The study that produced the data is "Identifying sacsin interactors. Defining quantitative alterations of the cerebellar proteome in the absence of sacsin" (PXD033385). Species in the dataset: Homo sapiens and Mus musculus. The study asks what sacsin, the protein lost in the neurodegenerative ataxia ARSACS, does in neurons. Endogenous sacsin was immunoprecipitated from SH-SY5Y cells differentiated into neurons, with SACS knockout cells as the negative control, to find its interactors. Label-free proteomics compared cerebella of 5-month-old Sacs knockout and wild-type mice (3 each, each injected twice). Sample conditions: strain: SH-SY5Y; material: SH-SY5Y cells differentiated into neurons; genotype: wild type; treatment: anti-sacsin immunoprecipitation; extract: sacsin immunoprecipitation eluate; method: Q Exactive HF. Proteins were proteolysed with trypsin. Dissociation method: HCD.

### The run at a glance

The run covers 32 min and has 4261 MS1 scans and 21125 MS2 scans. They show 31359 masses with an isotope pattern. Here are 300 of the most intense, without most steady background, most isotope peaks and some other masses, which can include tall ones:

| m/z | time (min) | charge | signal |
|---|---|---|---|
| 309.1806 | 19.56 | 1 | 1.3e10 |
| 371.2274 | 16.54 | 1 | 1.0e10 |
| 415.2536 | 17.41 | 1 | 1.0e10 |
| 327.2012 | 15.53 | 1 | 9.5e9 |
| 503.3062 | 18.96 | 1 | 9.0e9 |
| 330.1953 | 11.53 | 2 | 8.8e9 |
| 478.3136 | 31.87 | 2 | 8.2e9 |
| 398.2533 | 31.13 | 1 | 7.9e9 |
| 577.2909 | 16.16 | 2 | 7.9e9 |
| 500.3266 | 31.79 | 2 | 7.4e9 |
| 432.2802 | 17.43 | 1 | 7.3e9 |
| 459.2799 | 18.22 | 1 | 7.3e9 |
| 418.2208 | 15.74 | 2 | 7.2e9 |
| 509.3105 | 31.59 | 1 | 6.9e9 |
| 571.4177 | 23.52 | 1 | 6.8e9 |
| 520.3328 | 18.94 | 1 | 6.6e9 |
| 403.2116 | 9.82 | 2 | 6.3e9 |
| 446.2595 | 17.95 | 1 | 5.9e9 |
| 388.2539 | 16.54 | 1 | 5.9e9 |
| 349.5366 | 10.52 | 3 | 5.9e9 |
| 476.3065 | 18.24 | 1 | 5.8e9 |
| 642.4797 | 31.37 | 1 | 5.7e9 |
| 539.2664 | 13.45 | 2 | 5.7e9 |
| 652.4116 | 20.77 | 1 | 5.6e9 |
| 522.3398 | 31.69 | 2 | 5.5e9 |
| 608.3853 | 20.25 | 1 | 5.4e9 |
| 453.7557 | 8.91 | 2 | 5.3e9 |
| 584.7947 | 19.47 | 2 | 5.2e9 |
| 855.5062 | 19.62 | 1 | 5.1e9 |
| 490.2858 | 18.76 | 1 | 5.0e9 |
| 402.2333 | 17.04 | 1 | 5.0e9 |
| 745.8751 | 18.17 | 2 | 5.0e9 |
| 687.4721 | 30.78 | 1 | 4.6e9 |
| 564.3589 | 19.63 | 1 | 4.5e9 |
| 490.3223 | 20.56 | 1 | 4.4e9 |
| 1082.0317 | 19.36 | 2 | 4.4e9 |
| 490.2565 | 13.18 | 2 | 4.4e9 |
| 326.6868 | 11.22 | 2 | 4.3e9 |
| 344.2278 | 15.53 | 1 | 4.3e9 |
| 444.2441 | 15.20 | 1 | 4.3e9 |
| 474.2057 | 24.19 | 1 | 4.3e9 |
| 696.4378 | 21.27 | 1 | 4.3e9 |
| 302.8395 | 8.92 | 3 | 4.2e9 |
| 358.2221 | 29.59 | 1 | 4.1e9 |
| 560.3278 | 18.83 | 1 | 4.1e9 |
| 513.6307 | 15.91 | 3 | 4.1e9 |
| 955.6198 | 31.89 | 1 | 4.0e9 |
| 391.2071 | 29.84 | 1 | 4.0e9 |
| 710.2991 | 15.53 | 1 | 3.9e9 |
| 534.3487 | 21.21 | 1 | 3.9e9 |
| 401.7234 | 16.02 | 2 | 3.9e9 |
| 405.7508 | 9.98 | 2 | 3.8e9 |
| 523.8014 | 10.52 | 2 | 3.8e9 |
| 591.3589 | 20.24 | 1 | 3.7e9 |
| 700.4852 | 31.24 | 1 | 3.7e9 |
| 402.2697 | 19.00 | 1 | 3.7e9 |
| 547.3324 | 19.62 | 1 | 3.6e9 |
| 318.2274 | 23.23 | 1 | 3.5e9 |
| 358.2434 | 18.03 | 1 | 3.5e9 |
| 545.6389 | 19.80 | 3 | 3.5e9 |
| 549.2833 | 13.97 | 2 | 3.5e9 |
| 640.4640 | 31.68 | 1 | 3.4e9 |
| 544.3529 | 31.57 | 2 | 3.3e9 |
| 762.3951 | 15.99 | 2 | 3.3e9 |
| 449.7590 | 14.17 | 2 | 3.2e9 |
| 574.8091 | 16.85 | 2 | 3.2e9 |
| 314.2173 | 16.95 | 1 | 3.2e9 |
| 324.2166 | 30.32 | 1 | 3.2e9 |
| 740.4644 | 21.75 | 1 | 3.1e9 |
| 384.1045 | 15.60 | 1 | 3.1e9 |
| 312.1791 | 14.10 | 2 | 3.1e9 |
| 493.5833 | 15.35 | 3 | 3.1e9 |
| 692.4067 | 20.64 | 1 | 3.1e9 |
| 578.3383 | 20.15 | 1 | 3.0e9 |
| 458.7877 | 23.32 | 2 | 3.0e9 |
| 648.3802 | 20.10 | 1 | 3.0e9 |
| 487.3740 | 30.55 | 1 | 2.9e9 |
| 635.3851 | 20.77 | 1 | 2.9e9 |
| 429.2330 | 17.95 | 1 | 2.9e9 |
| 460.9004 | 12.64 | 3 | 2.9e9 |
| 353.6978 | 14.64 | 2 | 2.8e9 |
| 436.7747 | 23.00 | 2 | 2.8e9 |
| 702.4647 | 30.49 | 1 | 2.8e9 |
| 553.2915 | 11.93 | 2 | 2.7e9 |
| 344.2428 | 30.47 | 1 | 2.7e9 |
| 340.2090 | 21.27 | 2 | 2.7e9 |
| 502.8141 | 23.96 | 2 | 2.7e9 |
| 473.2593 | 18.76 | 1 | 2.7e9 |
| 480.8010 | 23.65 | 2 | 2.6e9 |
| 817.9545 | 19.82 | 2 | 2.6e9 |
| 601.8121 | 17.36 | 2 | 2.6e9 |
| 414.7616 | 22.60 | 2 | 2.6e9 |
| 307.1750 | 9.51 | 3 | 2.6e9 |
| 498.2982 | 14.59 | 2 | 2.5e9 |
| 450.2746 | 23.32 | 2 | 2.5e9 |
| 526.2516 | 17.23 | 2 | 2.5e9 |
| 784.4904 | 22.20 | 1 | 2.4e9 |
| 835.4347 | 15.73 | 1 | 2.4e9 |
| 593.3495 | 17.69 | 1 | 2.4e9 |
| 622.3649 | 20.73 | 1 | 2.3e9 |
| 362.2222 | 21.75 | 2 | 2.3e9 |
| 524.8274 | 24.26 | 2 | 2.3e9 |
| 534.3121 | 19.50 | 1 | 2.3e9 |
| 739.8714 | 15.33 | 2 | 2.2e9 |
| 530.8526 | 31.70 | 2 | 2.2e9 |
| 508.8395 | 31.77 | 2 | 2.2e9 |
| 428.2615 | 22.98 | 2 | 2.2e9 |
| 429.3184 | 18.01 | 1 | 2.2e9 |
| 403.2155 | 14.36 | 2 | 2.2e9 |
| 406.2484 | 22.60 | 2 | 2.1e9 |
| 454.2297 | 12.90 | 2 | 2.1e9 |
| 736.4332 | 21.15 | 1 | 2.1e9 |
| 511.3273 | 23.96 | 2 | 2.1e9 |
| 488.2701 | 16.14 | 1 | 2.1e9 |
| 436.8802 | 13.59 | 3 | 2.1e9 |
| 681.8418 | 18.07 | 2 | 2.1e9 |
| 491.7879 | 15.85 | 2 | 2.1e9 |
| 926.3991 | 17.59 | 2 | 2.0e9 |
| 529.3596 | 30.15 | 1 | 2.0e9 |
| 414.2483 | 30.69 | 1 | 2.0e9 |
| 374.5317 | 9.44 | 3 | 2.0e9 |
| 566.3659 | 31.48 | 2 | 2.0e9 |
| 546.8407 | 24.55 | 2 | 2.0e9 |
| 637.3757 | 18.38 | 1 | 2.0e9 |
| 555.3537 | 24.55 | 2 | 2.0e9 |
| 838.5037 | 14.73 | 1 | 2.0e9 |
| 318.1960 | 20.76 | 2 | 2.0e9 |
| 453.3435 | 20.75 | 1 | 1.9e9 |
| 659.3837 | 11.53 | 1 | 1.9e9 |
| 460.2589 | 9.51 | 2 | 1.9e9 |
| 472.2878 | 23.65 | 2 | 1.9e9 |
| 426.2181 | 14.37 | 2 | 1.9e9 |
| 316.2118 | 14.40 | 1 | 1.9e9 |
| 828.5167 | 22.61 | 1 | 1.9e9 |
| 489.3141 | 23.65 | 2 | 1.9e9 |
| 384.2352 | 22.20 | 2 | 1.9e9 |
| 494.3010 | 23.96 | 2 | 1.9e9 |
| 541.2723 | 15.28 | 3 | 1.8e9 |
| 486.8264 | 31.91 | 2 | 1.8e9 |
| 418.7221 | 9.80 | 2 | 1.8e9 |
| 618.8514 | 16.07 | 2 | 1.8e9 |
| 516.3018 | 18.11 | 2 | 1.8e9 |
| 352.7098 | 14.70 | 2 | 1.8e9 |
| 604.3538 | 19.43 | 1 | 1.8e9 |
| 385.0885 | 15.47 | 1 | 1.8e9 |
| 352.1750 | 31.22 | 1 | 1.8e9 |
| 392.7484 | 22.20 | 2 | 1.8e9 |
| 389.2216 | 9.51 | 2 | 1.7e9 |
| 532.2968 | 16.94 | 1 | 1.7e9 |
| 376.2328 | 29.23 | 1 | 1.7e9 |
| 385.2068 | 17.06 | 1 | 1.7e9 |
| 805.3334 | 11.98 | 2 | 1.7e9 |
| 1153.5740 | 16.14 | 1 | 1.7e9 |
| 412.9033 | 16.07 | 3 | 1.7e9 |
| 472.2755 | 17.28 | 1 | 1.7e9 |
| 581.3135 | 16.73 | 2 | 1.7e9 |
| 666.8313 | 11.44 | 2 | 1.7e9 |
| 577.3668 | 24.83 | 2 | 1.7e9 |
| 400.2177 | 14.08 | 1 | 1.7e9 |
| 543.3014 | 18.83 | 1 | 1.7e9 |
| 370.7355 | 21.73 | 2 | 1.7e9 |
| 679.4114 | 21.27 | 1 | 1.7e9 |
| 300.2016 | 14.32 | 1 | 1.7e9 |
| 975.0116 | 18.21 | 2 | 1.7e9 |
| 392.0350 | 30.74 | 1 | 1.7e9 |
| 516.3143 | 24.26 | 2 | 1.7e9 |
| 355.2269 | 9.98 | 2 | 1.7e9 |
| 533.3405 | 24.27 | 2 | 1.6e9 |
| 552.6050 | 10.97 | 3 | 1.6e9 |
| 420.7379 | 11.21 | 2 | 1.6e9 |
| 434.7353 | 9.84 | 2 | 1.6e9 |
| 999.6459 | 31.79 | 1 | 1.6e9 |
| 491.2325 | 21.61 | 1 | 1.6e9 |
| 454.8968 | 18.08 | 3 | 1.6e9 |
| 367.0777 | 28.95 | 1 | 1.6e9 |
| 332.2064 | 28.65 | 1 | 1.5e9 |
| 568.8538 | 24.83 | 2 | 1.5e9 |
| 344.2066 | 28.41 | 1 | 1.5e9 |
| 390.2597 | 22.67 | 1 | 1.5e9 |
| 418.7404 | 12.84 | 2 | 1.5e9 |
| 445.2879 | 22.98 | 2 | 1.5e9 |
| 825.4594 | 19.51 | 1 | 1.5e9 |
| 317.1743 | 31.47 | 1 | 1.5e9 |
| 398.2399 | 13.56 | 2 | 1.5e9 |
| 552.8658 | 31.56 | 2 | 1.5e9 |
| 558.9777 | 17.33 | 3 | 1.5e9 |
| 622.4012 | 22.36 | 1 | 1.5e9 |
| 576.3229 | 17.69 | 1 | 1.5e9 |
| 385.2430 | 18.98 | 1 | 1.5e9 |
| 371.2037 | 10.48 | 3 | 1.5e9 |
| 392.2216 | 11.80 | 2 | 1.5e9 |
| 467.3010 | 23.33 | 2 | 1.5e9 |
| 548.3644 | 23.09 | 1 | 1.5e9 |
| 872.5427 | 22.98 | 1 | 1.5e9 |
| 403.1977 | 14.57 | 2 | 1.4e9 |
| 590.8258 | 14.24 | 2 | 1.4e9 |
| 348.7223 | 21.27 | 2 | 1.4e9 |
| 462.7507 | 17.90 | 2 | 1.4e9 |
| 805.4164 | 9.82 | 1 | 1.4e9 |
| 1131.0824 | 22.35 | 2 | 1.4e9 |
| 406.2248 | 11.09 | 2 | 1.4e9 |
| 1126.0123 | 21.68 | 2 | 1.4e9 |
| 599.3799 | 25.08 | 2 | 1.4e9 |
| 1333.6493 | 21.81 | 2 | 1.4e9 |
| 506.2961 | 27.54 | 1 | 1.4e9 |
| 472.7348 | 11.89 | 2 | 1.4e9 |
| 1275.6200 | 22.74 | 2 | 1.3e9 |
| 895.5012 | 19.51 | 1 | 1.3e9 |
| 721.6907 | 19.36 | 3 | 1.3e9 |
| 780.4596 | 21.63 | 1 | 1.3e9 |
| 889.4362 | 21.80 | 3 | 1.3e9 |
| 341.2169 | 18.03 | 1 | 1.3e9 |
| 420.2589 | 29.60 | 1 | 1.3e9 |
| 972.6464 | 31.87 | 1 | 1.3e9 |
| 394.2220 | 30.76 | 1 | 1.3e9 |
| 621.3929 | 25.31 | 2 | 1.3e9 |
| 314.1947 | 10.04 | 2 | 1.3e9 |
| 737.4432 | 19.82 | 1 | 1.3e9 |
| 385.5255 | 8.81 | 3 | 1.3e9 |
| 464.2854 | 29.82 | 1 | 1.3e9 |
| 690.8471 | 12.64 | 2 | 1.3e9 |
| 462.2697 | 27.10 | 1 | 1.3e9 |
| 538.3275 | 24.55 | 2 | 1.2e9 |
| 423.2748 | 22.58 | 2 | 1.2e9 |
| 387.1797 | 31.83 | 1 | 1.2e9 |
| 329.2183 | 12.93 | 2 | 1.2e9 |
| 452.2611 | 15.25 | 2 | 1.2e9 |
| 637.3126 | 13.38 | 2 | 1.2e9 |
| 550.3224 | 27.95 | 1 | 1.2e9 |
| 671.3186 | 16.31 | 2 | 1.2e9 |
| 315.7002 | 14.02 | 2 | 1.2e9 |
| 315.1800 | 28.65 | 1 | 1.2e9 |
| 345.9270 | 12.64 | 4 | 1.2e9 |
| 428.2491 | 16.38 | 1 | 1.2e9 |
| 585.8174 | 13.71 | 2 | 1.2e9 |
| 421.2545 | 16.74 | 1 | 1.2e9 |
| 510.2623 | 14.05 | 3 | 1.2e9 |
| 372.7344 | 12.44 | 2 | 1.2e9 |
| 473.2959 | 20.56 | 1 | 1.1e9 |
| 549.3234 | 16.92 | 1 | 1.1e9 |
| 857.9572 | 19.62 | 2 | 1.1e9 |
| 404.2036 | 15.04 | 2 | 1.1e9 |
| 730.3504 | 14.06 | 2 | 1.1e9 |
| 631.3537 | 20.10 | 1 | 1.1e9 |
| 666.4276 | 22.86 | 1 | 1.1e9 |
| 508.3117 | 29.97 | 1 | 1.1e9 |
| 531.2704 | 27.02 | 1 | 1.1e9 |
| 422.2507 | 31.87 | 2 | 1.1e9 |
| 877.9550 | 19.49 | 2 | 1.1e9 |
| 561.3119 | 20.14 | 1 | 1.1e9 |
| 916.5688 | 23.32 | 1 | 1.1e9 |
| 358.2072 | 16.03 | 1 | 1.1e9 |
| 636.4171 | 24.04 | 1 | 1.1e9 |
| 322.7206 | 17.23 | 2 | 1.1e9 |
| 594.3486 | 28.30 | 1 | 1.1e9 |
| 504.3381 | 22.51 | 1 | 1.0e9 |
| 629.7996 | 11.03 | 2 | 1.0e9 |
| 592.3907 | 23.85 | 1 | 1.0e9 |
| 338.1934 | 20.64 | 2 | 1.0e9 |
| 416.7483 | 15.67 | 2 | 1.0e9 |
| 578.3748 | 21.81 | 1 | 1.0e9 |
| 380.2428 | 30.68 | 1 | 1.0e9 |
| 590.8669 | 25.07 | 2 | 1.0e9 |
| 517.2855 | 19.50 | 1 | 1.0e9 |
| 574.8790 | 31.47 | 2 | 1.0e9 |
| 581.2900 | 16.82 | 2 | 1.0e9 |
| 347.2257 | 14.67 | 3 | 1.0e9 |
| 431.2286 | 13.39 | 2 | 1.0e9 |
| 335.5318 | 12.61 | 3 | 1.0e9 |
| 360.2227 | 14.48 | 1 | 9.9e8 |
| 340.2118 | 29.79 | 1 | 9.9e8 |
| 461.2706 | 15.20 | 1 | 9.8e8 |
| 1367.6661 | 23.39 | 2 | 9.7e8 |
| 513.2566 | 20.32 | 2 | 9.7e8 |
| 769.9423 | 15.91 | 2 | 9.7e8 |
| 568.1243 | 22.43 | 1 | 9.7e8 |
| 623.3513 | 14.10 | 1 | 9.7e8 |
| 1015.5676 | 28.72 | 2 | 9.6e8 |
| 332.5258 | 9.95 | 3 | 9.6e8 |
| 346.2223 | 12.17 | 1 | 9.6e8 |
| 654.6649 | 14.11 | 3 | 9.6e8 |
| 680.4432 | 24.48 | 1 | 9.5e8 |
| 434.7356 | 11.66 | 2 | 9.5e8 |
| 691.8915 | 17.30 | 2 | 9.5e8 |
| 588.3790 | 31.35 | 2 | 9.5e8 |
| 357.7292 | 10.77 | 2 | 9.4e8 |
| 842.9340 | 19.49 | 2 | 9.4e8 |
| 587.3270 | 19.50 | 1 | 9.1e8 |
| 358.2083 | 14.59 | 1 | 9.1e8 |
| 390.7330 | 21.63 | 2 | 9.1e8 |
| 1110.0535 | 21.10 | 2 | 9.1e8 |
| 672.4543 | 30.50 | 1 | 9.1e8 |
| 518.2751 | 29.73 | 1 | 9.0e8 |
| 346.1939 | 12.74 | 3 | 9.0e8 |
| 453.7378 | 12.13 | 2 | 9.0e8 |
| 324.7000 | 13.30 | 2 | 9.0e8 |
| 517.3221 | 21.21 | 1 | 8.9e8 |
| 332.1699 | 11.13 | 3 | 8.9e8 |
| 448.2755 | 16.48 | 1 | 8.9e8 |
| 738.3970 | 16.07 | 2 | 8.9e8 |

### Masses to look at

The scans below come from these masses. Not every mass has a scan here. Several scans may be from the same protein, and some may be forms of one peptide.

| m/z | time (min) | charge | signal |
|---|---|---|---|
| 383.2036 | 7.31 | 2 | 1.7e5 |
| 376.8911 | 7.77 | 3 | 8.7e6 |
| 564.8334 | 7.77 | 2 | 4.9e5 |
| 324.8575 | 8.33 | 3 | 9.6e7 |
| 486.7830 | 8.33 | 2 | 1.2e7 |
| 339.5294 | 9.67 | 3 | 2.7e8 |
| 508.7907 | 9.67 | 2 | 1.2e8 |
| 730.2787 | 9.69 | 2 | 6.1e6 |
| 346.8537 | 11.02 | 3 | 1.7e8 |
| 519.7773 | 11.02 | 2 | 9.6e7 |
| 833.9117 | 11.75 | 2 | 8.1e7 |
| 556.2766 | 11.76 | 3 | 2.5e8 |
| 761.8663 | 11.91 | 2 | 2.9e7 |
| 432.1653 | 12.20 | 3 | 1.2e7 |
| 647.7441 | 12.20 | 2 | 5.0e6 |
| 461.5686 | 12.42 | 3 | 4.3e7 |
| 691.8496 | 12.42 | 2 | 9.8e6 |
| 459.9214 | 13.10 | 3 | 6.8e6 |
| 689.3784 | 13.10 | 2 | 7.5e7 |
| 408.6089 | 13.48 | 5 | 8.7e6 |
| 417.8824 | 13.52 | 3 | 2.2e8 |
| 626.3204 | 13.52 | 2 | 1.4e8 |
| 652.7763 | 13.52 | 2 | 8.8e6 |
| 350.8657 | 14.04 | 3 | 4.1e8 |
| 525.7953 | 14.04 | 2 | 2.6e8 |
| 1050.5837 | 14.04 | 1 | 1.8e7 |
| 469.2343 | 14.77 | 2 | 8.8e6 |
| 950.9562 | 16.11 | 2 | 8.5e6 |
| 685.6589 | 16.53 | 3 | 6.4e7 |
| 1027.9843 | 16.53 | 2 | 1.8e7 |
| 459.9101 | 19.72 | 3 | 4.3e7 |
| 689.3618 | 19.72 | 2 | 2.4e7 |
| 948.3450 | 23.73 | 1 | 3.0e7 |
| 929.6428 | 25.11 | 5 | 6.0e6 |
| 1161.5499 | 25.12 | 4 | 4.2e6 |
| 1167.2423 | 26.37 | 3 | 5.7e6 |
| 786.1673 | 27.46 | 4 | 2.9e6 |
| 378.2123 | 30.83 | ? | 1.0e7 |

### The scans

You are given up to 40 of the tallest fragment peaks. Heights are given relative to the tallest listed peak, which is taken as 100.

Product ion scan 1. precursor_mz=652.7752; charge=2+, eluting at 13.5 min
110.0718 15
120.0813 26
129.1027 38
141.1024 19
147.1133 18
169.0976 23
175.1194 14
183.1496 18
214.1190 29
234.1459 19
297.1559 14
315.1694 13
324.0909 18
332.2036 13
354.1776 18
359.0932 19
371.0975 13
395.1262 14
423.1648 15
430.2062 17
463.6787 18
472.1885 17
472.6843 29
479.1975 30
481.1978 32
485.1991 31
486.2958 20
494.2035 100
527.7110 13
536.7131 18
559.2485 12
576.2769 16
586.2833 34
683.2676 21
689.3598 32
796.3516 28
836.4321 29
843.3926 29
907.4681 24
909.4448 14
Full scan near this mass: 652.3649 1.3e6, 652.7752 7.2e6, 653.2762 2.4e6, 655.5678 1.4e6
Best hit: ASRDEIFAQSK, carrying an iron(III) ion in place of three protons (+52.911 Da) at an undetermined site [40%]; or anything else [60%]
Annotation: y1 147.1133 | y2 234.1459 | b4 430.2062 | y1-18 129.1027 | immonium F 120.0813

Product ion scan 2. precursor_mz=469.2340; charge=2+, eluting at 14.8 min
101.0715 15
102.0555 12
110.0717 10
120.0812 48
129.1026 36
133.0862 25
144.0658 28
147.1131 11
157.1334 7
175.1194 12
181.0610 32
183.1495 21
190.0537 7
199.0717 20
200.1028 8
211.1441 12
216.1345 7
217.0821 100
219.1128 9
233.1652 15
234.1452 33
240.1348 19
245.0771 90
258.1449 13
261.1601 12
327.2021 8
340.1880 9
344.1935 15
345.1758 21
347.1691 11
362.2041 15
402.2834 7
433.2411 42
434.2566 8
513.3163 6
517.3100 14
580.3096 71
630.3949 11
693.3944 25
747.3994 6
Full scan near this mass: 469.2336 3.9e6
Best hit: DEIFAQSK [98%]
Annotation: y1 147.1131 | y2 234.1452 | y3 362.2041 | y4 433.2411 | y5 580.3096 | y6 693.3944 | b2 245.0771 | y1-18 129.1026 | y2-18 216.1345 | y3-18 344.1935 | y3-17 345.1758 | a2 217.0821 | int(AQ) 200.1028 | int(FA) 219.1128 | int(IF-28) 233.1652 | int(IF) 261.1601 | int(FAQ) 347.1691 | immonium Q 101.0715 | immonium E 102.0555 | immonium F 120.0812

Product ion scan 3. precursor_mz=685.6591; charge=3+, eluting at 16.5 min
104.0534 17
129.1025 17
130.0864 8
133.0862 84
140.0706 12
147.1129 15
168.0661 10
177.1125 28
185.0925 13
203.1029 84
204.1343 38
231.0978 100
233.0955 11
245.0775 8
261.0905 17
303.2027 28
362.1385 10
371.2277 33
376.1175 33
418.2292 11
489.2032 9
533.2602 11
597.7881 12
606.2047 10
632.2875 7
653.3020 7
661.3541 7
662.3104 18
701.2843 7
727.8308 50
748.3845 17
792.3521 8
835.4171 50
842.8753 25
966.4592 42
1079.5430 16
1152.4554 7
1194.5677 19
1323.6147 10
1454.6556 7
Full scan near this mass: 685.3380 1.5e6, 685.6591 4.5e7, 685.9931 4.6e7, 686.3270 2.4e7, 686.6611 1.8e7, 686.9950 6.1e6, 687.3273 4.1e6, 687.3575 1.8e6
Best hit: QLRADM[Oxidation]EDLMSSKDDVGK picked at isotope +1 [99%]
Annotation: y1 147.1129 | y2 204.1343 | y3 303.2027 | y4 418.2292 | y5 533.2602 | y6 661.3541 | y7 748.3845 | y8 835.4171 | y9 966.4592 | y10 1079.5430 | y11 1194.5677 | y11(2+) 597.7881 | y12 1323.6147 | y12(2+) 662.3104 | y1-18 129.1025 | y1-17 130.0864 | y12-18(2+) 653.3020 | int(EDLM) 489.2032 | immonium M 104.0534

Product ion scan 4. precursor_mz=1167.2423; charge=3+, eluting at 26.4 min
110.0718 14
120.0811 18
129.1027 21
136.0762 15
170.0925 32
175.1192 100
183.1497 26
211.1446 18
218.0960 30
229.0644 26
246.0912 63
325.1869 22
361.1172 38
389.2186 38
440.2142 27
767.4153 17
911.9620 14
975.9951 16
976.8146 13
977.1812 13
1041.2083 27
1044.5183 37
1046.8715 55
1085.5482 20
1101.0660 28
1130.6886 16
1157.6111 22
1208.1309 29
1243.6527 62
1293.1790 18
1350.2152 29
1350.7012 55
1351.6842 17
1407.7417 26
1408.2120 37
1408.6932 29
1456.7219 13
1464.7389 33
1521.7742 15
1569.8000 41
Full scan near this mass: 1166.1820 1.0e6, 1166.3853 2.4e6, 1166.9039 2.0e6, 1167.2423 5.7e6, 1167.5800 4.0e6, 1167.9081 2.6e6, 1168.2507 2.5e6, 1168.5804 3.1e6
Best hit: NMDPLNDNVATLLHQSSDRFVAELWKDVDR picked at isotope +1 [98%]
Annotation: y1 175.1192 | y3 389.2186 | y12(2+) 767.4153 | y15(2+) 911.9620 | y16(2+) 975.9951 | y17(2+) 1044.5183 | y18(2+) 1101.0660 | y19(2+) 1157.6111 | y20(2+) 1208.1309 | y21(2+) 1243.6527 | y22(2+) 1293.1790 | y23(2+) 1350.2152 | y25(2+) 1464.7389 | y27(2+) 1569.8000 | y27(3+) 1046.8715 | b2 246.0912 | b3 361.1172 | b2-17 229.0644 | a2 218.0960 | int(PL-28) 183.1497 | int(PL) 211.1446 | int(PLN) 325.1869 | int(DPLN) 440.2142 | immonium H 110.0718 | immonium F 120.0811

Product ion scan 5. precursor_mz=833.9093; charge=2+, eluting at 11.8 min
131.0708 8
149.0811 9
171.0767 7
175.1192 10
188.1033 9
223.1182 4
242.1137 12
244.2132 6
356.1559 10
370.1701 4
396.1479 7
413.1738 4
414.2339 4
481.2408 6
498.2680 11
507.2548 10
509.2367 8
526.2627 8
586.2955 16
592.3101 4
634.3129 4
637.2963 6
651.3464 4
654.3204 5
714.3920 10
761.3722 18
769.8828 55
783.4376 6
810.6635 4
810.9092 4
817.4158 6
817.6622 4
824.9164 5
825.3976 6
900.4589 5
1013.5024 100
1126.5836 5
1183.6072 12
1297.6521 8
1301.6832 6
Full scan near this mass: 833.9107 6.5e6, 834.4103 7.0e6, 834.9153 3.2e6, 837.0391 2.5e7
Best hit: GPSGEPGKN[Deamidated]GAKGEPGAR [35%]; or anything else [65%]
Annotation: y1 175.1192 | y6 586.2955 | y7 714.3920 | b3 242.1137 | prec-18(2+) 824.9164 | prec-17(2+) 825.3976

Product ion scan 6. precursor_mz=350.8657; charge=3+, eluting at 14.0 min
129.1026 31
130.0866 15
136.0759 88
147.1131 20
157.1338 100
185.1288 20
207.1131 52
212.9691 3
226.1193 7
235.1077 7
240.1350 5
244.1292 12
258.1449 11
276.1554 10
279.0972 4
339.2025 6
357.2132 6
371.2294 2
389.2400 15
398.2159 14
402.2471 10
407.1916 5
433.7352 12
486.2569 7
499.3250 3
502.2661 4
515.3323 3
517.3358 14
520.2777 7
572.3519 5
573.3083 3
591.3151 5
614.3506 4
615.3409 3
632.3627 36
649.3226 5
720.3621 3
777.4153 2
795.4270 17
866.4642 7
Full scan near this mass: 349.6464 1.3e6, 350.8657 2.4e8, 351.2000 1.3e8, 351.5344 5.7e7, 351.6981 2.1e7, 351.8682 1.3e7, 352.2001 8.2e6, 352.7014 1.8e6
Best hit: ALAYDKLEK [99%]
Annotation: y1 147.1131 | y2 276.1554 | y3 389.2400 | y4 517.3358 | y5 632.3627 | y6 795.4270 | y6(2+) 398.2159 | y7 866.4642 | y7(2+) 433.7352 | b2 185.1288 | y1-18 129.1026 | y1-17 130.0866 | y2-18 258.1449 | y3-18 371.2294 | y4-18 499.3250 | y5-18 614.3506 | y5-17 615.3409 | y6-18 777.4153 | a2 157.1338 | int(AY-28) 207.1131 | int(AY) 235.1077 | int(DK) 244.1292 | int(YD) 279.0972 | int(DKL) 357.2132 | int(YDK) 407.1916 | int(DKLE) 486.2569 | int(YDKL) 520.2777 | immonium Y 136.0759

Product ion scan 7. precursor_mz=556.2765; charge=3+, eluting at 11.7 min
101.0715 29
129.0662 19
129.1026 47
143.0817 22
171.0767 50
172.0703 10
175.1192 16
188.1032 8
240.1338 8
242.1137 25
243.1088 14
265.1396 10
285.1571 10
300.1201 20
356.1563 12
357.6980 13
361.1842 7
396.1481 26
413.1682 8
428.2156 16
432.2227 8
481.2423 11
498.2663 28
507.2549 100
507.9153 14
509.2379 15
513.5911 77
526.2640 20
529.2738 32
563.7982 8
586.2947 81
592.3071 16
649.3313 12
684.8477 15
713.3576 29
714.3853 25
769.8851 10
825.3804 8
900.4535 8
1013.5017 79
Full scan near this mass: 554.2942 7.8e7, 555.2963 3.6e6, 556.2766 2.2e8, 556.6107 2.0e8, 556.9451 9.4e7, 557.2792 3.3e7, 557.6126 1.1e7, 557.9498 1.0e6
Best hit: GPSGEPGKN[Deamidated]GAKGEPGAR [80%]; or anything else [20%]
Annotation: y1 175.1192 | y5 529.2738 | y5(2+) 265.1396 | y6 586.2947 | y7 714.3853 | y7(2+) 357.6980 | y14(2+) 684.8477 | y15(2+) 713.3576 | b3 242.1137 | b9 825.3804 | int(PGKN[Deamidated]GA) 526.2640

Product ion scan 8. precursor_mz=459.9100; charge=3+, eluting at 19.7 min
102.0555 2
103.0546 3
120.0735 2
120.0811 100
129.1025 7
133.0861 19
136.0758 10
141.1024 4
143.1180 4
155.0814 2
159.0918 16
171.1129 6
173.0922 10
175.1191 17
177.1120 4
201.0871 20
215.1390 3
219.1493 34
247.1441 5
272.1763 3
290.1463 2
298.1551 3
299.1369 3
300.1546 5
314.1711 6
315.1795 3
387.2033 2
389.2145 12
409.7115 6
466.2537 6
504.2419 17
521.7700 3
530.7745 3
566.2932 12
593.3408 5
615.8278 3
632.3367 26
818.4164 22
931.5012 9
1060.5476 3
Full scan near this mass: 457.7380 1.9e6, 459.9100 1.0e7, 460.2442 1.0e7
Best hit: FVAELWKDVDR [99%]
Annotation: y1 175.1191 | y2 290.1463 | y3 389.2145 | y4 504.2419 | y5 632.3367 | y6 818.4164 | y6(2+) 409.7115 | y7 931.5012 | y7(2+) 466.2537 | y8 1060.5476 | y8(2+) 530.7745 | y9(2+) 566.2932 | y10(2+) 615.8278 | b2 247.1441 | y8-18(2+) 521.7700 | a2 219.1493 | int(VA-28) 143.1180 | int(VA) 171.1129 | int(AE-28) 173.0922 | int(AE) 201.0871 | int(VAE) 300.1546 | int(AEL) 314.1711 | int(WK) 315.1795 | immonium E 102.0555 | immonium F 120.0811 | immonium W 159.0918

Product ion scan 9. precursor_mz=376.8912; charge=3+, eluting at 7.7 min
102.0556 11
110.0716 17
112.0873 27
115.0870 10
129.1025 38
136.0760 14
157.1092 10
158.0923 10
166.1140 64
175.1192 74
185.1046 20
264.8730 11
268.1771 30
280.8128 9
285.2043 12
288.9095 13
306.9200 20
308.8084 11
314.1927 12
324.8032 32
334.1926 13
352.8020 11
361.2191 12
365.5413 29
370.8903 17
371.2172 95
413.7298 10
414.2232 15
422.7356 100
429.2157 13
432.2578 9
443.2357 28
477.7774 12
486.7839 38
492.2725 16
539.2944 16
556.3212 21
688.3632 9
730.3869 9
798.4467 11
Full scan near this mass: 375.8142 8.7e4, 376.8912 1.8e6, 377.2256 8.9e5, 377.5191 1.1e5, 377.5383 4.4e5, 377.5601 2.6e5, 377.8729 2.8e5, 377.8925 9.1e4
Best hit: KRPSSLERR [99%]
Annotation: y1 175.1192 | y2(2+) 166.1140 | y7(2+) 422.7356 | y8(3+) 334.1926 | b2 285.2043 | b5 556.3212 | b7 798.4467 | b8(2+) 477.7774 | y1-18 157.1092 | y1-17 158.0923 | y2-17 314.1927 | y3-17 443.2357 | y6-17 730.3869 | y7-18(2+) 413.7298 | y7-17(2+) 414.2232 | y8-17(2+) 492.2725 | b2-17 268.1771 | b5-17 539.2944 | prec-18(3+) 370.8903 | prec-17(3+) 371.2172 | immonium E 102.0556 | immonium R-17 112.0873

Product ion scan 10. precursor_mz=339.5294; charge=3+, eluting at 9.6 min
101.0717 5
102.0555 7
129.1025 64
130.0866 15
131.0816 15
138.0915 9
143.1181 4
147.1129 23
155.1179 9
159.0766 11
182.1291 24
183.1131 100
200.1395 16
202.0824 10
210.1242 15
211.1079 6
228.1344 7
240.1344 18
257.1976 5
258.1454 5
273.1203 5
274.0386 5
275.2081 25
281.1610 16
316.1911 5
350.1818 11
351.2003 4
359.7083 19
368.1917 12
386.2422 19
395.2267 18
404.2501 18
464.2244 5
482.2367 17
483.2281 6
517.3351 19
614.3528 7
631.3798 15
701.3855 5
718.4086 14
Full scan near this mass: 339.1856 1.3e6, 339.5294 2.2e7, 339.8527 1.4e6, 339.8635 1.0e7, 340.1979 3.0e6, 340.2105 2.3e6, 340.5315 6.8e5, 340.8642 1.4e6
Best hit: QVASNLEKK [99%]
Annotation: y1 147.1129 | y2 275.2081 | y3 404.2501 | y4 517.3351 | y5 631.3798 | y5(2+) 316.1911 | y6 718.4086 | y6(2+) 359.7083 | y7(2+) 395.2267 | b2 228.1344 | y1-18 129.1025 | y1-17 130.0866 | y2-18 257.1976 | y3-18 386.2422 | y5-17 614.3528 | y6-17 701.3855 | b2-18 210.1242 | b2-17 211.1079 | b3-18 281.1610 | b4-18 368.1917 | b5-18 482.2367 | a1 101.0717 | a2 200.1395 | int(AS-28) 131.0816 | int(AS) 159.0766 | int(SN) 202.0824 | int(EK-18) 240.1344 | int(EK) 258.1454 | int(ASN) 273.1203 | immonium E 102.0555

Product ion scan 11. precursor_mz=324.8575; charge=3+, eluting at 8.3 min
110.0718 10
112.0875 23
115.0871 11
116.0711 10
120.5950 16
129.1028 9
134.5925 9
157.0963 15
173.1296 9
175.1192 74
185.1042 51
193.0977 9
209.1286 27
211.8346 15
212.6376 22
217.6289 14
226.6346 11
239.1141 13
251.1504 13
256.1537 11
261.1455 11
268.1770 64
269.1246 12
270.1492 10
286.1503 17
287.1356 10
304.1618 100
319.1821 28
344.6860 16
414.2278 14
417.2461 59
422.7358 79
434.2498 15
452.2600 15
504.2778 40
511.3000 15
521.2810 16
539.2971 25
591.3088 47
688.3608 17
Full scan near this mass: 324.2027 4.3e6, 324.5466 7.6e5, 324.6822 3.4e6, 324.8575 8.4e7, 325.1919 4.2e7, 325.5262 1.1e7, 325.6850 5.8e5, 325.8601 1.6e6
Best hit: KRPSSLER [99%]
Annotation: y1 175.1192 | y2 304.1618 | y3 417.2461 | y3(2+) 209.1286 | y4 504.2778 | y5 591.3088 | y6 688.3608 | y6(2+) 344.6860 | y7(2+) 422.7358 | y2-18 286.1503 | y2-17 287.1356 | b2-17 268.1770 | b2-17(2+) 134.5925 | b4-17 452.2600 | b4-17(2+) 226.6346 | b5-17 539.2971 | b5-17(2+) 270.1492 | prec-17(3+) 319.1821 | immonium R-17 112.0875

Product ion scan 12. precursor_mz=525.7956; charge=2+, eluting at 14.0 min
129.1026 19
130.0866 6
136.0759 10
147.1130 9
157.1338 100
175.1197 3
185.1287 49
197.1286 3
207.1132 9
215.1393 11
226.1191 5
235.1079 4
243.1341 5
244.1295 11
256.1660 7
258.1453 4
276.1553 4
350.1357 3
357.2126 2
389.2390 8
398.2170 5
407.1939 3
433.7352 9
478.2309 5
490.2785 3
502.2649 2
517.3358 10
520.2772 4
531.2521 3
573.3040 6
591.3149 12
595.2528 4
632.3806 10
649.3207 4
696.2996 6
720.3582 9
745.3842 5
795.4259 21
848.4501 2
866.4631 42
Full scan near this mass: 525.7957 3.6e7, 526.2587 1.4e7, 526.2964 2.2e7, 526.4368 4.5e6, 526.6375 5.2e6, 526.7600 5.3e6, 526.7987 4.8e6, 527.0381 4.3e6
The same neutral mass as scan 6, in a different charge state and at about the same time. Recurring here: that scan's y1, y2, y3, y4, y6, y6(2+), y7 and y7(2+).
Best hit: ALAYDKLEK [99%]
Annotation: y1 147.1130 | y2 276.1553 | y3 389.2390 | y4 517.3358 | y6 795.4259 | y6(2+) 398.2170 | y7 866.4631 | y7(2+) 433.7352 | y8(2+) 490.2785 | b2 185.1287 | b3 256.1660 | y1-18 129.1026 | y1-17 130.0866 | y2-18 258.1453 | y7-18 848.4501 | a2 157.1338 | int(AY-28) 207.1132 | int(LE-28) 215.1393 | int(AY) 235.1079 | int(LE) 243.1341 | int(DK) 244.1295 | int(AYD) 350.1357 | int(DKL) 357.2126 | int(YDK) 407.1939 | int(AYDK) 478.2309 | int(YDKL) 520.2772 | immonium Y 136.0759

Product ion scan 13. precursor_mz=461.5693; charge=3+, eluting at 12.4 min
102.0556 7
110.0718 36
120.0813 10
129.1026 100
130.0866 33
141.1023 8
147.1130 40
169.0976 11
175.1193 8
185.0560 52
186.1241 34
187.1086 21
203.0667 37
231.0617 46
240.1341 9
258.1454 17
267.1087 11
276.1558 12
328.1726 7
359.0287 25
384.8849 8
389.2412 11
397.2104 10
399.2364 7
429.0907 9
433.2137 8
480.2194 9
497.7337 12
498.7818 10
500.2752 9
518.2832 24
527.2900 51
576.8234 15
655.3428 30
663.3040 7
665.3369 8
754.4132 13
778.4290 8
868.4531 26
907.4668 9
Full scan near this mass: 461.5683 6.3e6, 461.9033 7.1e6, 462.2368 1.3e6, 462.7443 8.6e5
Best hit: DDVGKNVHELEK [99%]
Annotation: y1 147.1130 | y2 276.1558 | y3 389.2412 | y4 518.2832 | y5 655.3428 | y5(2+) 328.1726 | y6 754.4132 | y7 868.4531 | y8(2+) 498.7818 | y9(2+) 527.2900 | y10(2+) 576.8234 | y10(3+) 384.8849 | b2 231.0617 | b8(2+) 433.2137 | b9(2+) 497.7337 | y1-18 129.1026 | y1-17 130.0866 | y2-18 258.1454 | y4-18 500.2752 | a2 203.0667 | int(GK) 186.1241 | int(HE) 267.1087 | int(VGKN) 399.2364 | int(NVHE) 480.2194 | immonium E 102.0556 | immonium H 110.0718

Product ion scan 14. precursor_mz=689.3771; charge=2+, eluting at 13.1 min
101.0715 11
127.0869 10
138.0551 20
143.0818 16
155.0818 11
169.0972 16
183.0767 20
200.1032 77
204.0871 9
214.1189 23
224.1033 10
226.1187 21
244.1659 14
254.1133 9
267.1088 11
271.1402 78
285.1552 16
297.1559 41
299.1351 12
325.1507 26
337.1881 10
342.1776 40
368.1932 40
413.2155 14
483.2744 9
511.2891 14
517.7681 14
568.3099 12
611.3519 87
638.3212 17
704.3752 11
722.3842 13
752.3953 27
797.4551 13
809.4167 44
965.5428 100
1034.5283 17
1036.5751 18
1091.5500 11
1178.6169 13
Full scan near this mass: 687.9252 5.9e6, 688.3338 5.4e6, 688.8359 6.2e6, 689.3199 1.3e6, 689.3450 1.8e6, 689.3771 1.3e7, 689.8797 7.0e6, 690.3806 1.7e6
Best hit: AQAAAPASVPAQAPK [99%]
Annotation: y2 244.1659 | y6 611.3519 | y8 797.4551 | y10 965.5428 | y10(2+) 483.2744 | y11 1036.5751 | b2 200.1032 | b3 271.1402 | b4 342.1776 | b5 413.2155 | b2-17 183.0767 | b3-17 254.1133 | b4-17 325.1507 | int(AA) 143.0818 | int(AP) 169.0972 | int(AAA) 214.1189 | int(PAQ) 297.1559 | int(PAQA) 368.1932 | immonium Q 101.0715

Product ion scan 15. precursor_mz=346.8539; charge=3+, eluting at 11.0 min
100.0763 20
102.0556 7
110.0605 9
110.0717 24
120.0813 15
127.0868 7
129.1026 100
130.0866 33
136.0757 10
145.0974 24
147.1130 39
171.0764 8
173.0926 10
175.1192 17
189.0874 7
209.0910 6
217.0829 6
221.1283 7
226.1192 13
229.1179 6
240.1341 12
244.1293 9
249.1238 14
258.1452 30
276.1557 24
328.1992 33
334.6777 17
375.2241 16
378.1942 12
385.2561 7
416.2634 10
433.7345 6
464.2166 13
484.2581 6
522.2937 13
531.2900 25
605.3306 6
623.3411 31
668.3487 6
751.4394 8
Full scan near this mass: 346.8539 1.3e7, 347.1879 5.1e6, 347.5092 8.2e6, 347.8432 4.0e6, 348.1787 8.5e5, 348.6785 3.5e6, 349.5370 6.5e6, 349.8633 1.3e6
Best hit: ATDKTFVEK [99%]
Annotation: y1 147.1130 | y2 276.1557 | y3 375.2241 | y4 522.2937 | y5 623.3411 | y6 751.4394 | y7(2+) 433.7345 | y8(2+) 484.2581 | b2 173.0926 | y1-18 129.1026 | y1-17 130.0866 | y2-18 258.1452 | y5-18 605.3306 | a2 145.0974 | immonium E 102.0556 | immonium F 120.0813

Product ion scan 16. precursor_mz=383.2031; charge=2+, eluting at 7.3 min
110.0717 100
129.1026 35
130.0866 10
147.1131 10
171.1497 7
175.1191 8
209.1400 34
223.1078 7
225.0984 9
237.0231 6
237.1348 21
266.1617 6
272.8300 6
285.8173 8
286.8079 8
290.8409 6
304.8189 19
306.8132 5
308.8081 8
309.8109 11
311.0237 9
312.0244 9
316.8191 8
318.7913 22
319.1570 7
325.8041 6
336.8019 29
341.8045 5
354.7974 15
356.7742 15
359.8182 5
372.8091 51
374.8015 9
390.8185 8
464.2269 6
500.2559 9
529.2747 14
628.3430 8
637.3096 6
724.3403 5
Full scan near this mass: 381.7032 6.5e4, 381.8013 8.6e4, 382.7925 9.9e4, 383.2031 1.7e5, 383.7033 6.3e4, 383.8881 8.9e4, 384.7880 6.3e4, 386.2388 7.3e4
Best hit: HVASSHK [95%]
Annotation: y1 147.1131 | y5 529.2747 | y6 628.3430 | b2 237.1348 | y1-18 129.1026 | y1-17 130.0866 | y2-18 266.1617 | b5-18 464.2269 | a2 209.1400 | immonium H 110.0717

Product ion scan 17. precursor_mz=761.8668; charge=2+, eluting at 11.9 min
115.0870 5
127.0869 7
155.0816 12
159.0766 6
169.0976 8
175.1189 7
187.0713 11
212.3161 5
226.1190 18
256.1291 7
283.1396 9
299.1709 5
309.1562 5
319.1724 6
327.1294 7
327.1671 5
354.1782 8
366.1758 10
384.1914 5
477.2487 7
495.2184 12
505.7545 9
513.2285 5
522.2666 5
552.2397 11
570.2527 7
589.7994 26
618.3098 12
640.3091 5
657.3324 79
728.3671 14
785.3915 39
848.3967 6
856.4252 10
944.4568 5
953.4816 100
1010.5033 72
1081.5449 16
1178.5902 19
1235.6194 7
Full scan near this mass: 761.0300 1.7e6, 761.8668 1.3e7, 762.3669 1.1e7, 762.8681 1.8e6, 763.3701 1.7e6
Best hit: GETGPAGPSGAP[Oxidation]GPAGAR [35%]; or anything else [65%]
Annotation: y1 175.1189 | y10 856.4252 | y11 953.4816 | y11(2+) 477.2487 | y12 1010.5033 | y12(2+) 505.7545 | y13 1081.5449 | y14 1178.5902 | y14(2+) 589.7994 | y15 1235.6194 | y15(2+) 618.3098 | b2 187.0713 | b6 513.2285 | b7 570.2527 | b4-18 327.1294 | b6-18 495.2184 | b7-18 552.2397 | a2 159.0766 | int(GP-28) 127.0869 | int(GP) 155.0816 | int(PA) 169.0976 | int(GPA) 226.1190 | int(TGP) 256.1291 | int(GPAG) 283.1396 | int(TGPA) 327.1671

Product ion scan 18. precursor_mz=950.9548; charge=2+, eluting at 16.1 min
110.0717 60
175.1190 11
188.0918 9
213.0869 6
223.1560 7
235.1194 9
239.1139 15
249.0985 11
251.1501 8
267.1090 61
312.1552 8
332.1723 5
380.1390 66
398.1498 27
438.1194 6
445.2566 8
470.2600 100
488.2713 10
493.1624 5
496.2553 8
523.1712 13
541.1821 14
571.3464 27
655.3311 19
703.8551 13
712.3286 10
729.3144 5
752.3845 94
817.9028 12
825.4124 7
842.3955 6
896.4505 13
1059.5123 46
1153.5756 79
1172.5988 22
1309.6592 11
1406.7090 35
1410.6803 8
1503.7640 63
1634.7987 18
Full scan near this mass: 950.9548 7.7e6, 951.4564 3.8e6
Best hit: HEMPPHIYAISESAYR [99%]
Annotation: y1 175.1190 | y4 496.2553 | y6 712.3286 | y7 825.4124 | y8 896.4505 | y9 1059.5123 | y10 1172.5988 | y11 1309.6592 | y11(2+) 655.3311 | y12 1406.7090 | y12(2+) 703.8551 | y13 1503.7640 | y13(2+) 752.3845 | y14 1634.7987 | y14(2+) 817.9028 | b2 267.1090 | b3 398.1498 | b6 729.3144 | b7 842.3955 | b2-18 249.0985 | b3-18 380.1390 | a2 239.1139 | int(HI-28) 223.1560 | int(PH) 235.1194 | int(HI) 251.1501 | int(PPH) 332.1723 | int(PPHI) 445.2566 | immonium H 110.0717

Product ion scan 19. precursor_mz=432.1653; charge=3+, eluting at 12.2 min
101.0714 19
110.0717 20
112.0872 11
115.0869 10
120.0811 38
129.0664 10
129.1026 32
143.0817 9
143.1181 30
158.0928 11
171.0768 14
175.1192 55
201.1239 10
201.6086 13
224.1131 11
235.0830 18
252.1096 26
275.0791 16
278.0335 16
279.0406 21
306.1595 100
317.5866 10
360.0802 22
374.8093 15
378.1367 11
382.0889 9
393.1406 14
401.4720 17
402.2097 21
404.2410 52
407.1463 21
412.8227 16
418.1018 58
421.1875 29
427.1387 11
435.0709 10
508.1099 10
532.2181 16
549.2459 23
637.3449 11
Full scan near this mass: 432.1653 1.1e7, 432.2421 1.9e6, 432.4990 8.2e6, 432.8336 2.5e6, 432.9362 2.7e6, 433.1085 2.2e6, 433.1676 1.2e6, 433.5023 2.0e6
Best hit: NHEAQIQDMR, carrying an iron(III) ion in place of three protons (+52.911 Da) at an undetermined site [90%]
Annotation: y1 175.1192 | y2 306.1595 | y3 421.1875 | y4 549.2459 | b2 252.1096 | y1-17 158.0928 | y4-17 532.2181 | b2-17 235.0830 | a2 224.1131 | immonium Q 101.0714 | immonium H 110.0717 | immonium R-17 112.0872

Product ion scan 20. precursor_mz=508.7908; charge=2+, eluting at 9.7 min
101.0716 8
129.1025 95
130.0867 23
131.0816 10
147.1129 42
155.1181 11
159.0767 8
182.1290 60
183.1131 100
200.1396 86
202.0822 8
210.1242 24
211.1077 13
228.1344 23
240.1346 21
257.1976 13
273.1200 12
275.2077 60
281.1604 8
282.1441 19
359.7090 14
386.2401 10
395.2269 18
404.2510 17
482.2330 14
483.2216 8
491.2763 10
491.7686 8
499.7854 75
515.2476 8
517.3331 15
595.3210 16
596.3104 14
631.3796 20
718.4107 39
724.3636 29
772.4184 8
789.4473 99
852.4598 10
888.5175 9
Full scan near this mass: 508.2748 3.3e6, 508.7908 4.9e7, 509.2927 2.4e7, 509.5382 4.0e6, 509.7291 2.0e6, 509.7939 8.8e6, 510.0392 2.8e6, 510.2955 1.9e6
The same neutral mass as scan 10, at another charge and at about the same time. The peaks in common include scan 10's y1, y2, y3, y4, y5, y6, y6(2+) and y7(2+).
Best hit: QVASNLEKK [99%]
Annotation: y1 147.1129 | y2 275.2077 | y3 404.2510 | y4 517.3331 | y5 631.3796 | y6 718.4107 | y6(2+) 359.7090 | y7 789.4473 | y7(2+) 395.2269 | y8 888.5175 | b2 228.1344 | y1-18 129.1025 | y1-17 130.0867 | y2-18 257.1976 | y3-18 386.2401 | y7-17 772.4184 | b2-18 210.1242 | b2-17 211.1077 | b3-18 281.1604 | b3-17 282.1441 | b5-18 482.2330 | b5-17 483.2216 | b6-18 595.3210 | b6-17 596.3104 | b7-18 724.3636 | b8-18 852.4598 | a1 101.0716 | a2 200.1396 | prec-18(2+) 499.7854 | int(AS-28) 131.0816 | int(AS) 159.0767 | int(SN) 202.0822 | int(ASN) 273.1200

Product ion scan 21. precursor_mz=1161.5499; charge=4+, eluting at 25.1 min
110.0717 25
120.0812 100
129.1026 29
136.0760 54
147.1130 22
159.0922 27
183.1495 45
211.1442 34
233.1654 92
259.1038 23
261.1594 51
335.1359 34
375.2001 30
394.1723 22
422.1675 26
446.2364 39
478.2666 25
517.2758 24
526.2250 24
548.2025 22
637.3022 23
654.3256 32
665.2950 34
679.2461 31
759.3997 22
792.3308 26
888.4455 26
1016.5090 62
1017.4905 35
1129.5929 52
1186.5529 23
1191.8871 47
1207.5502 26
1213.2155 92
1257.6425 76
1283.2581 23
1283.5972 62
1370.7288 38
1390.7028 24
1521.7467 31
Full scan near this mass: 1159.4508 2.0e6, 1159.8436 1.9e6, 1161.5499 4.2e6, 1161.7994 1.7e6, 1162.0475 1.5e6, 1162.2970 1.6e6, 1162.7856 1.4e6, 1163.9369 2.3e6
Best hit: FLSNGYIPIP[Oxidation]GQQDKDNFQETMEAMHIMGFSHEEILSMLK picked at isotope +1 [40%]; or FLSNGYIPIPGQQDKDNFQETM[Oxidation]EAMHIMGFSHEEILSMLK picked at isotope +1 [5%]; or anything else [55%]
Annotation (top candidate): y1 147.1130 | y4 478.2666 | y12 1390.7028 | y13 1521.7467 | y31(3+) 1213.2155 | y33(3+) 1283.2581 | b2 261.1594 | y1-18 129.1026 | b6-17 665.2950 | b18-17(2+) 1017.4905 | a2 233.1654 | int(SNG) 259.1038 | int(NGY) 335.1359 | int(SNGY) 422.1675 | immonium H 110.0717 | immonium F 120.0812 | immonium Y 136.0760 | y33(3+) iso1 1283.5972

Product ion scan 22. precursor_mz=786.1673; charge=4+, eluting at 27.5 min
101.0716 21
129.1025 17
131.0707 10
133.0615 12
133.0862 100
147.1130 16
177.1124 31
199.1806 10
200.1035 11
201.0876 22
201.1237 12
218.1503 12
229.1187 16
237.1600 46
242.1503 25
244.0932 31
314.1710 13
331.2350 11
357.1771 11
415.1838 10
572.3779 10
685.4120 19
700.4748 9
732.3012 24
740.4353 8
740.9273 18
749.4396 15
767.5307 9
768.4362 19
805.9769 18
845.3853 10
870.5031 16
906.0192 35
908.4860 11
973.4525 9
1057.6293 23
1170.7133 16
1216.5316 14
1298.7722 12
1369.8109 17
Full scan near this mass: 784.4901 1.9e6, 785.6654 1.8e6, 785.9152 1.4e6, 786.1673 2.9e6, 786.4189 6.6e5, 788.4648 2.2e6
Best hit: LDGETTDLQDQIAELQAQIDELKLQLAK picked at isotope +2 [99%]
Annotation: y1 147.1130 | y2 218.1503 | y3 331.2350 | y5 572.3779 | y6 700.4748 | y9 1057.6293 | y10 1170.7133 | y11 1298.7722 | y12 1369.8109 | y12(2+) 685.4120 | y13(2+) 749.4396 | y14(2+) 805.9769 | y15(2+) 870.5031 | y16(2+) 906.0192 | b2 229.1187 | b4 415.1838 | b7 732.3012 | b8 845.3853 | b9 973.4525 | b11 1216.5316 | y1-18 129.1025 | y13-18(2+) 740.4353 | y13-17(2+) 740.9273 | a2 201.1237 | int(QA) 200.1035 | int(AE) 201.0876 | int(LQ) 242.1503 | int(QD) 244.0932 | int(IAE) 314.1710 | int(DLQ) 357.1771 | immonium Q 101.0716

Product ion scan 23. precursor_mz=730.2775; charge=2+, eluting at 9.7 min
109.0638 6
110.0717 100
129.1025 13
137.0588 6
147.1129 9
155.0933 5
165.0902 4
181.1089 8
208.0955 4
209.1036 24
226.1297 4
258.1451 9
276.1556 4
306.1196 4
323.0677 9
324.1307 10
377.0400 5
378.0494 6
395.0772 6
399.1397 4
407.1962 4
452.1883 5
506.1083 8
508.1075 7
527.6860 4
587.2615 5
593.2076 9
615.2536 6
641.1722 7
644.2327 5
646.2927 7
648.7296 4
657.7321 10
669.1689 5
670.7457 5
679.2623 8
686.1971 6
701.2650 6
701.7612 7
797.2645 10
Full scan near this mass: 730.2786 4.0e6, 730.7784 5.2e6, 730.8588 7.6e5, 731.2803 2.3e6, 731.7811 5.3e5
Best hit: unknown

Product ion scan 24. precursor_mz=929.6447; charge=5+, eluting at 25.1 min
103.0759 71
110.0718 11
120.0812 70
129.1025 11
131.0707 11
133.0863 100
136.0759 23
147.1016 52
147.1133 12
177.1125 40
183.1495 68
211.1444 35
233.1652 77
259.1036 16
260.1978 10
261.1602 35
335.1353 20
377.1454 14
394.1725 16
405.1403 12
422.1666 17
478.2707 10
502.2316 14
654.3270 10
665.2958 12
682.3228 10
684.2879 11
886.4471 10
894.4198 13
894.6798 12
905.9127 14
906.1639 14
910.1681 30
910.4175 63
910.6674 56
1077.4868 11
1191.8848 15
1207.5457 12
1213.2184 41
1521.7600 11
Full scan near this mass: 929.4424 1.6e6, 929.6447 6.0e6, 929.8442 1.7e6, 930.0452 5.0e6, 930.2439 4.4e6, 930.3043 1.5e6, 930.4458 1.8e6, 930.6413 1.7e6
Best hit: FLSNGYIPIP[Oxidation]GQQDKDNFQETMEAMHIMGFSHEEILSMLK picked at isotope +2 [45%]; or FLSNGYIPIPGQQDKDNFQETM[Oxidation]EAMHIMGFSHEEILSMLK picked at isotope +2 [5%]; or anything else [50%]
Annotation (top candidate): y1 147.1133 | y2 260.1978 | y4 478.2707 | y13 1521.7600 | y15(2+) 886.4471 | y31(3+) 1213.2184 | b2 261.1602 | b6 682.3228 | y1-18 129.1025 | b5-17 502.2316 | b6-17 665.2958 | a2 233.1652 | a6 654.3270 | int(SNG) 259.1036 | int(NGY) 335.1353 | int(DNF) 377.1454 | int(SNGY) 422.1666 | immonium H 110.0718 | immonium F 120.0812 | immonium Y 136.0759

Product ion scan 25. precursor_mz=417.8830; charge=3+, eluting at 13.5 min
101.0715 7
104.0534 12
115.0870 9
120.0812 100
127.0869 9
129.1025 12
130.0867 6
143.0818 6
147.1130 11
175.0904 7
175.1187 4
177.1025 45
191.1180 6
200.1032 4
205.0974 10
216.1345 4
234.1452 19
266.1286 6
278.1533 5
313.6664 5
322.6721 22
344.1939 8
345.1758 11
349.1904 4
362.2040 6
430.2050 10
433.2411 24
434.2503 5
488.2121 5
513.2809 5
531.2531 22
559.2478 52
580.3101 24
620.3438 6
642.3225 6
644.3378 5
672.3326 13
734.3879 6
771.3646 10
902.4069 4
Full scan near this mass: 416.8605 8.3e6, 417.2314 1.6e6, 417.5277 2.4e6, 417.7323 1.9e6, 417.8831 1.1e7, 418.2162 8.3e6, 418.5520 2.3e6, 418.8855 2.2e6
Relative to scan 2, this peptide measures about 314.17 Da heavier. Recurring here: that scan's y1, y2, y3, y4 and y5. Moved by the same mass: that scan's b2 to 559.2478 (b5 here).
Best hit: ASRDEIFAQSK [99%]
Annotation: y1 147.1130 | y2 234.1452 | y3 362.2040 | y4 433.2411 | y5 580.3101 | b4 430.2050 | b5 559.2478 | b6 672.3326 | y1-18 129.1025 | y1-17 130.0867 | y2-18 216.1345 | y3-18 344.1939 | y3-17 345.1758 | a5 531.2531 | a6 644.3378 | int(AQ) 200.1032 | int(SRDE) 488.2121 | immonium Q 101.0715 | immonium F 120.0812

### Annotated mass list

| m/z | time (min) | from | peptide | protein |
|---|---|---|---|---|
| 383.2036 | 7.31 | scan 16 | HVASSHK | MYH10 (or a close relative) |
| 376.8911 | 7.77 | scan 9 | KRPSSLERR | FLG, a contaminant |
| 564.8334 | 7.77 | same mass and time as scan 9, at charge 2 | KRPSSLERR | FLG, a contaminant |
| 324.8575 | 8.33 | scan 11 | KRPSSLER | FLG, a contaminant |
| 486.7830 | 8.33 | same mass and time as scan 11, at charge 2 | KRPSSLER | FLG, a contaminant |
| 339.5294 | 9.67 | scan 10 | QVASNLEKK | MYH10 |
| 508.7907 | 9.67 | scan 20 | QVASNLEKK | MYH10 |
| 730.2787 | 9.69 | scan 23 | unknown | - |
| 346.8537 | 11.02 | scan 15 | ATDKTFVEK | MYH10 |
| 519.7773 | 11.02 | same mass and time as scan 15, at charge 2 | ATDKTFVEK | MYH10 |
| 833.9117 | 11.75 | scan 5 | GPSGEPGKN[Deamidated]GAKGEPGAR (only a guess) | Col3a1, if the peptide is right |
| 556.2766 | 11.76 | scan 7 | GPSGEPGKN[Deamidated]GAKGEPGAR (uncertain) | Col3a1, if the peptide is right |
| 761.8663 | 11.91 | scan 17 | GETGPAGPSGAP[Oxidation]GPAGAR (only a guess) | Col3a1, if the peptide is right |
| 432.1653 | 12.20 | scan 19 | NHEAQIQDMR and an iron(III) ion in place of three protons (+52.911 Da), position not fixed by the fragments | MYH10 |
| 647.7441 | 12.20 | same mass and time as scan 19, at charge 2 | NHEAQIQDMR with an iron(III) ion in place of three protons (+52.911 Da); the site is not settled | MYH10 |
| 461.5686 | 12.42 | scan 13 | DDVGKNVHELEK | MYH10 (or a close relative) |
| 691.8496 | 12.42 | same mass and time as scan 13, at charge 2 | DDVGKNVHELEK | MYH10 (or a close relative) |
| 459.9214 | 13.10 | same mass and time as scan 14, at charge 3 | AQAAAPASVPAQAPK | RPL29 |
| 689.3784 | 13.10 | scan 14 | AQAAAPASVPAQAPK | RPL29 |
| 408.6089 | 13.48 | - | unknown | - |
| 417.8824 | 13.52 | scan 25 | ASRDEIFAQSK | MYH10 |
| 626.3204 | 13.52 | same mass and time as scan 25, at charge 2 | ASRDEIFAQSK | MYH10 |
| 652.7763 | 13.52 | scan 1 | ASRDEIFAQSK and an iron(III) ion in place of three protons (+52.911 Da), position not fixed by the fragments (only a guess) | MYH10, if the peptide is right |
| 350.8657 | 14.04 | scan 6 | ALAYDKLEK | MYH10 |
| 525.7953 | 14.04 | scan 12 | ALAYDKLEK | MYH10 |
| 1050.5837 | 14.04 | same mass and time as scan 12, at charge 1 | ALAYDKLEK | MYH10 |
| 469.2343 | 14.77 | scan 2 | DEIFAQSK | MYH10 |
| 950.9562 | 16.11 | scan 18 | HEMPPHIYAISESAYR | MYH10 |
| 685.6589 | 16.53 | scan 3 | QLRADM[Oxidation]EDLMSSKDDVGK picked at isotope +1 | MYH10 |
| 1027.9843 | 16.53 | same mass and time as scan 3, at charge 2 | QLRADM[Oxidation]EDLMSSKDDVGK picked at isotope +1 | MYH10 |
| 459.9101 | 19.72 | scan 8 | FVAELWKDVDR | MYH10 |
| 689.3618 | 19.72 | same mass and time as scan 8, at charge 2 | FVAELWKDVDR | MYH10 |
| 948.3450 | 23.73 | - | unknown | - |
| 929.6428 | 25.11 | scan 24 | FLSNGYIPIP[Oxidation]GQQDKDNFQETMEAMHIMGFSHEEILSMLK picked at isotope +2 (only a guess) | MYH10, if the peptide is right |
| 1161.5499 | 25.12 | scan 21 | FLSNGYIPIP[Oxidation]GQQDKDNFQETMEAMHIMGFSHEEILSMLK picked at isotope +1 (only a guess) | MYH10, if the peptide is right |
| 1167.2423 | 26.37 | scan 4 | NMDPLNDNVATLLHQSSDRFVAELWKDVDR picked at isotope +1 | MYH10 |
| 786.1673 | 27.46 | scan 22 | LDGETTDLQDQIAELQAQIDELKLQLAK picked at isotope +2 | MYH10 |
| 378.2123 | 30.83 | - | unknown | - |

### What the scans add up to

- Scans 2, 3, 4, 6, 8, 10, 12, 13, 15, 16, 18, 19, 20, 22 and 25: 13 peptides of Myosin-10 (MYH10, P35580). These scans cover residues 148-163, 197-203, 544-552, 595-624, 1060-1087, 1189-1198, 1412-1420, 1441-1449, 1508-1532 and 1666-1676 of its 1976 residues. 2 of the peptides could also come from a close relative. Scans 1, 21 and 24 may belong here too.
- Scans 9 and 11: 2 peptides of Filaggrin (FLG, P20930), a common contaminant. These scans cover residues 123-131 of its 4061 residues.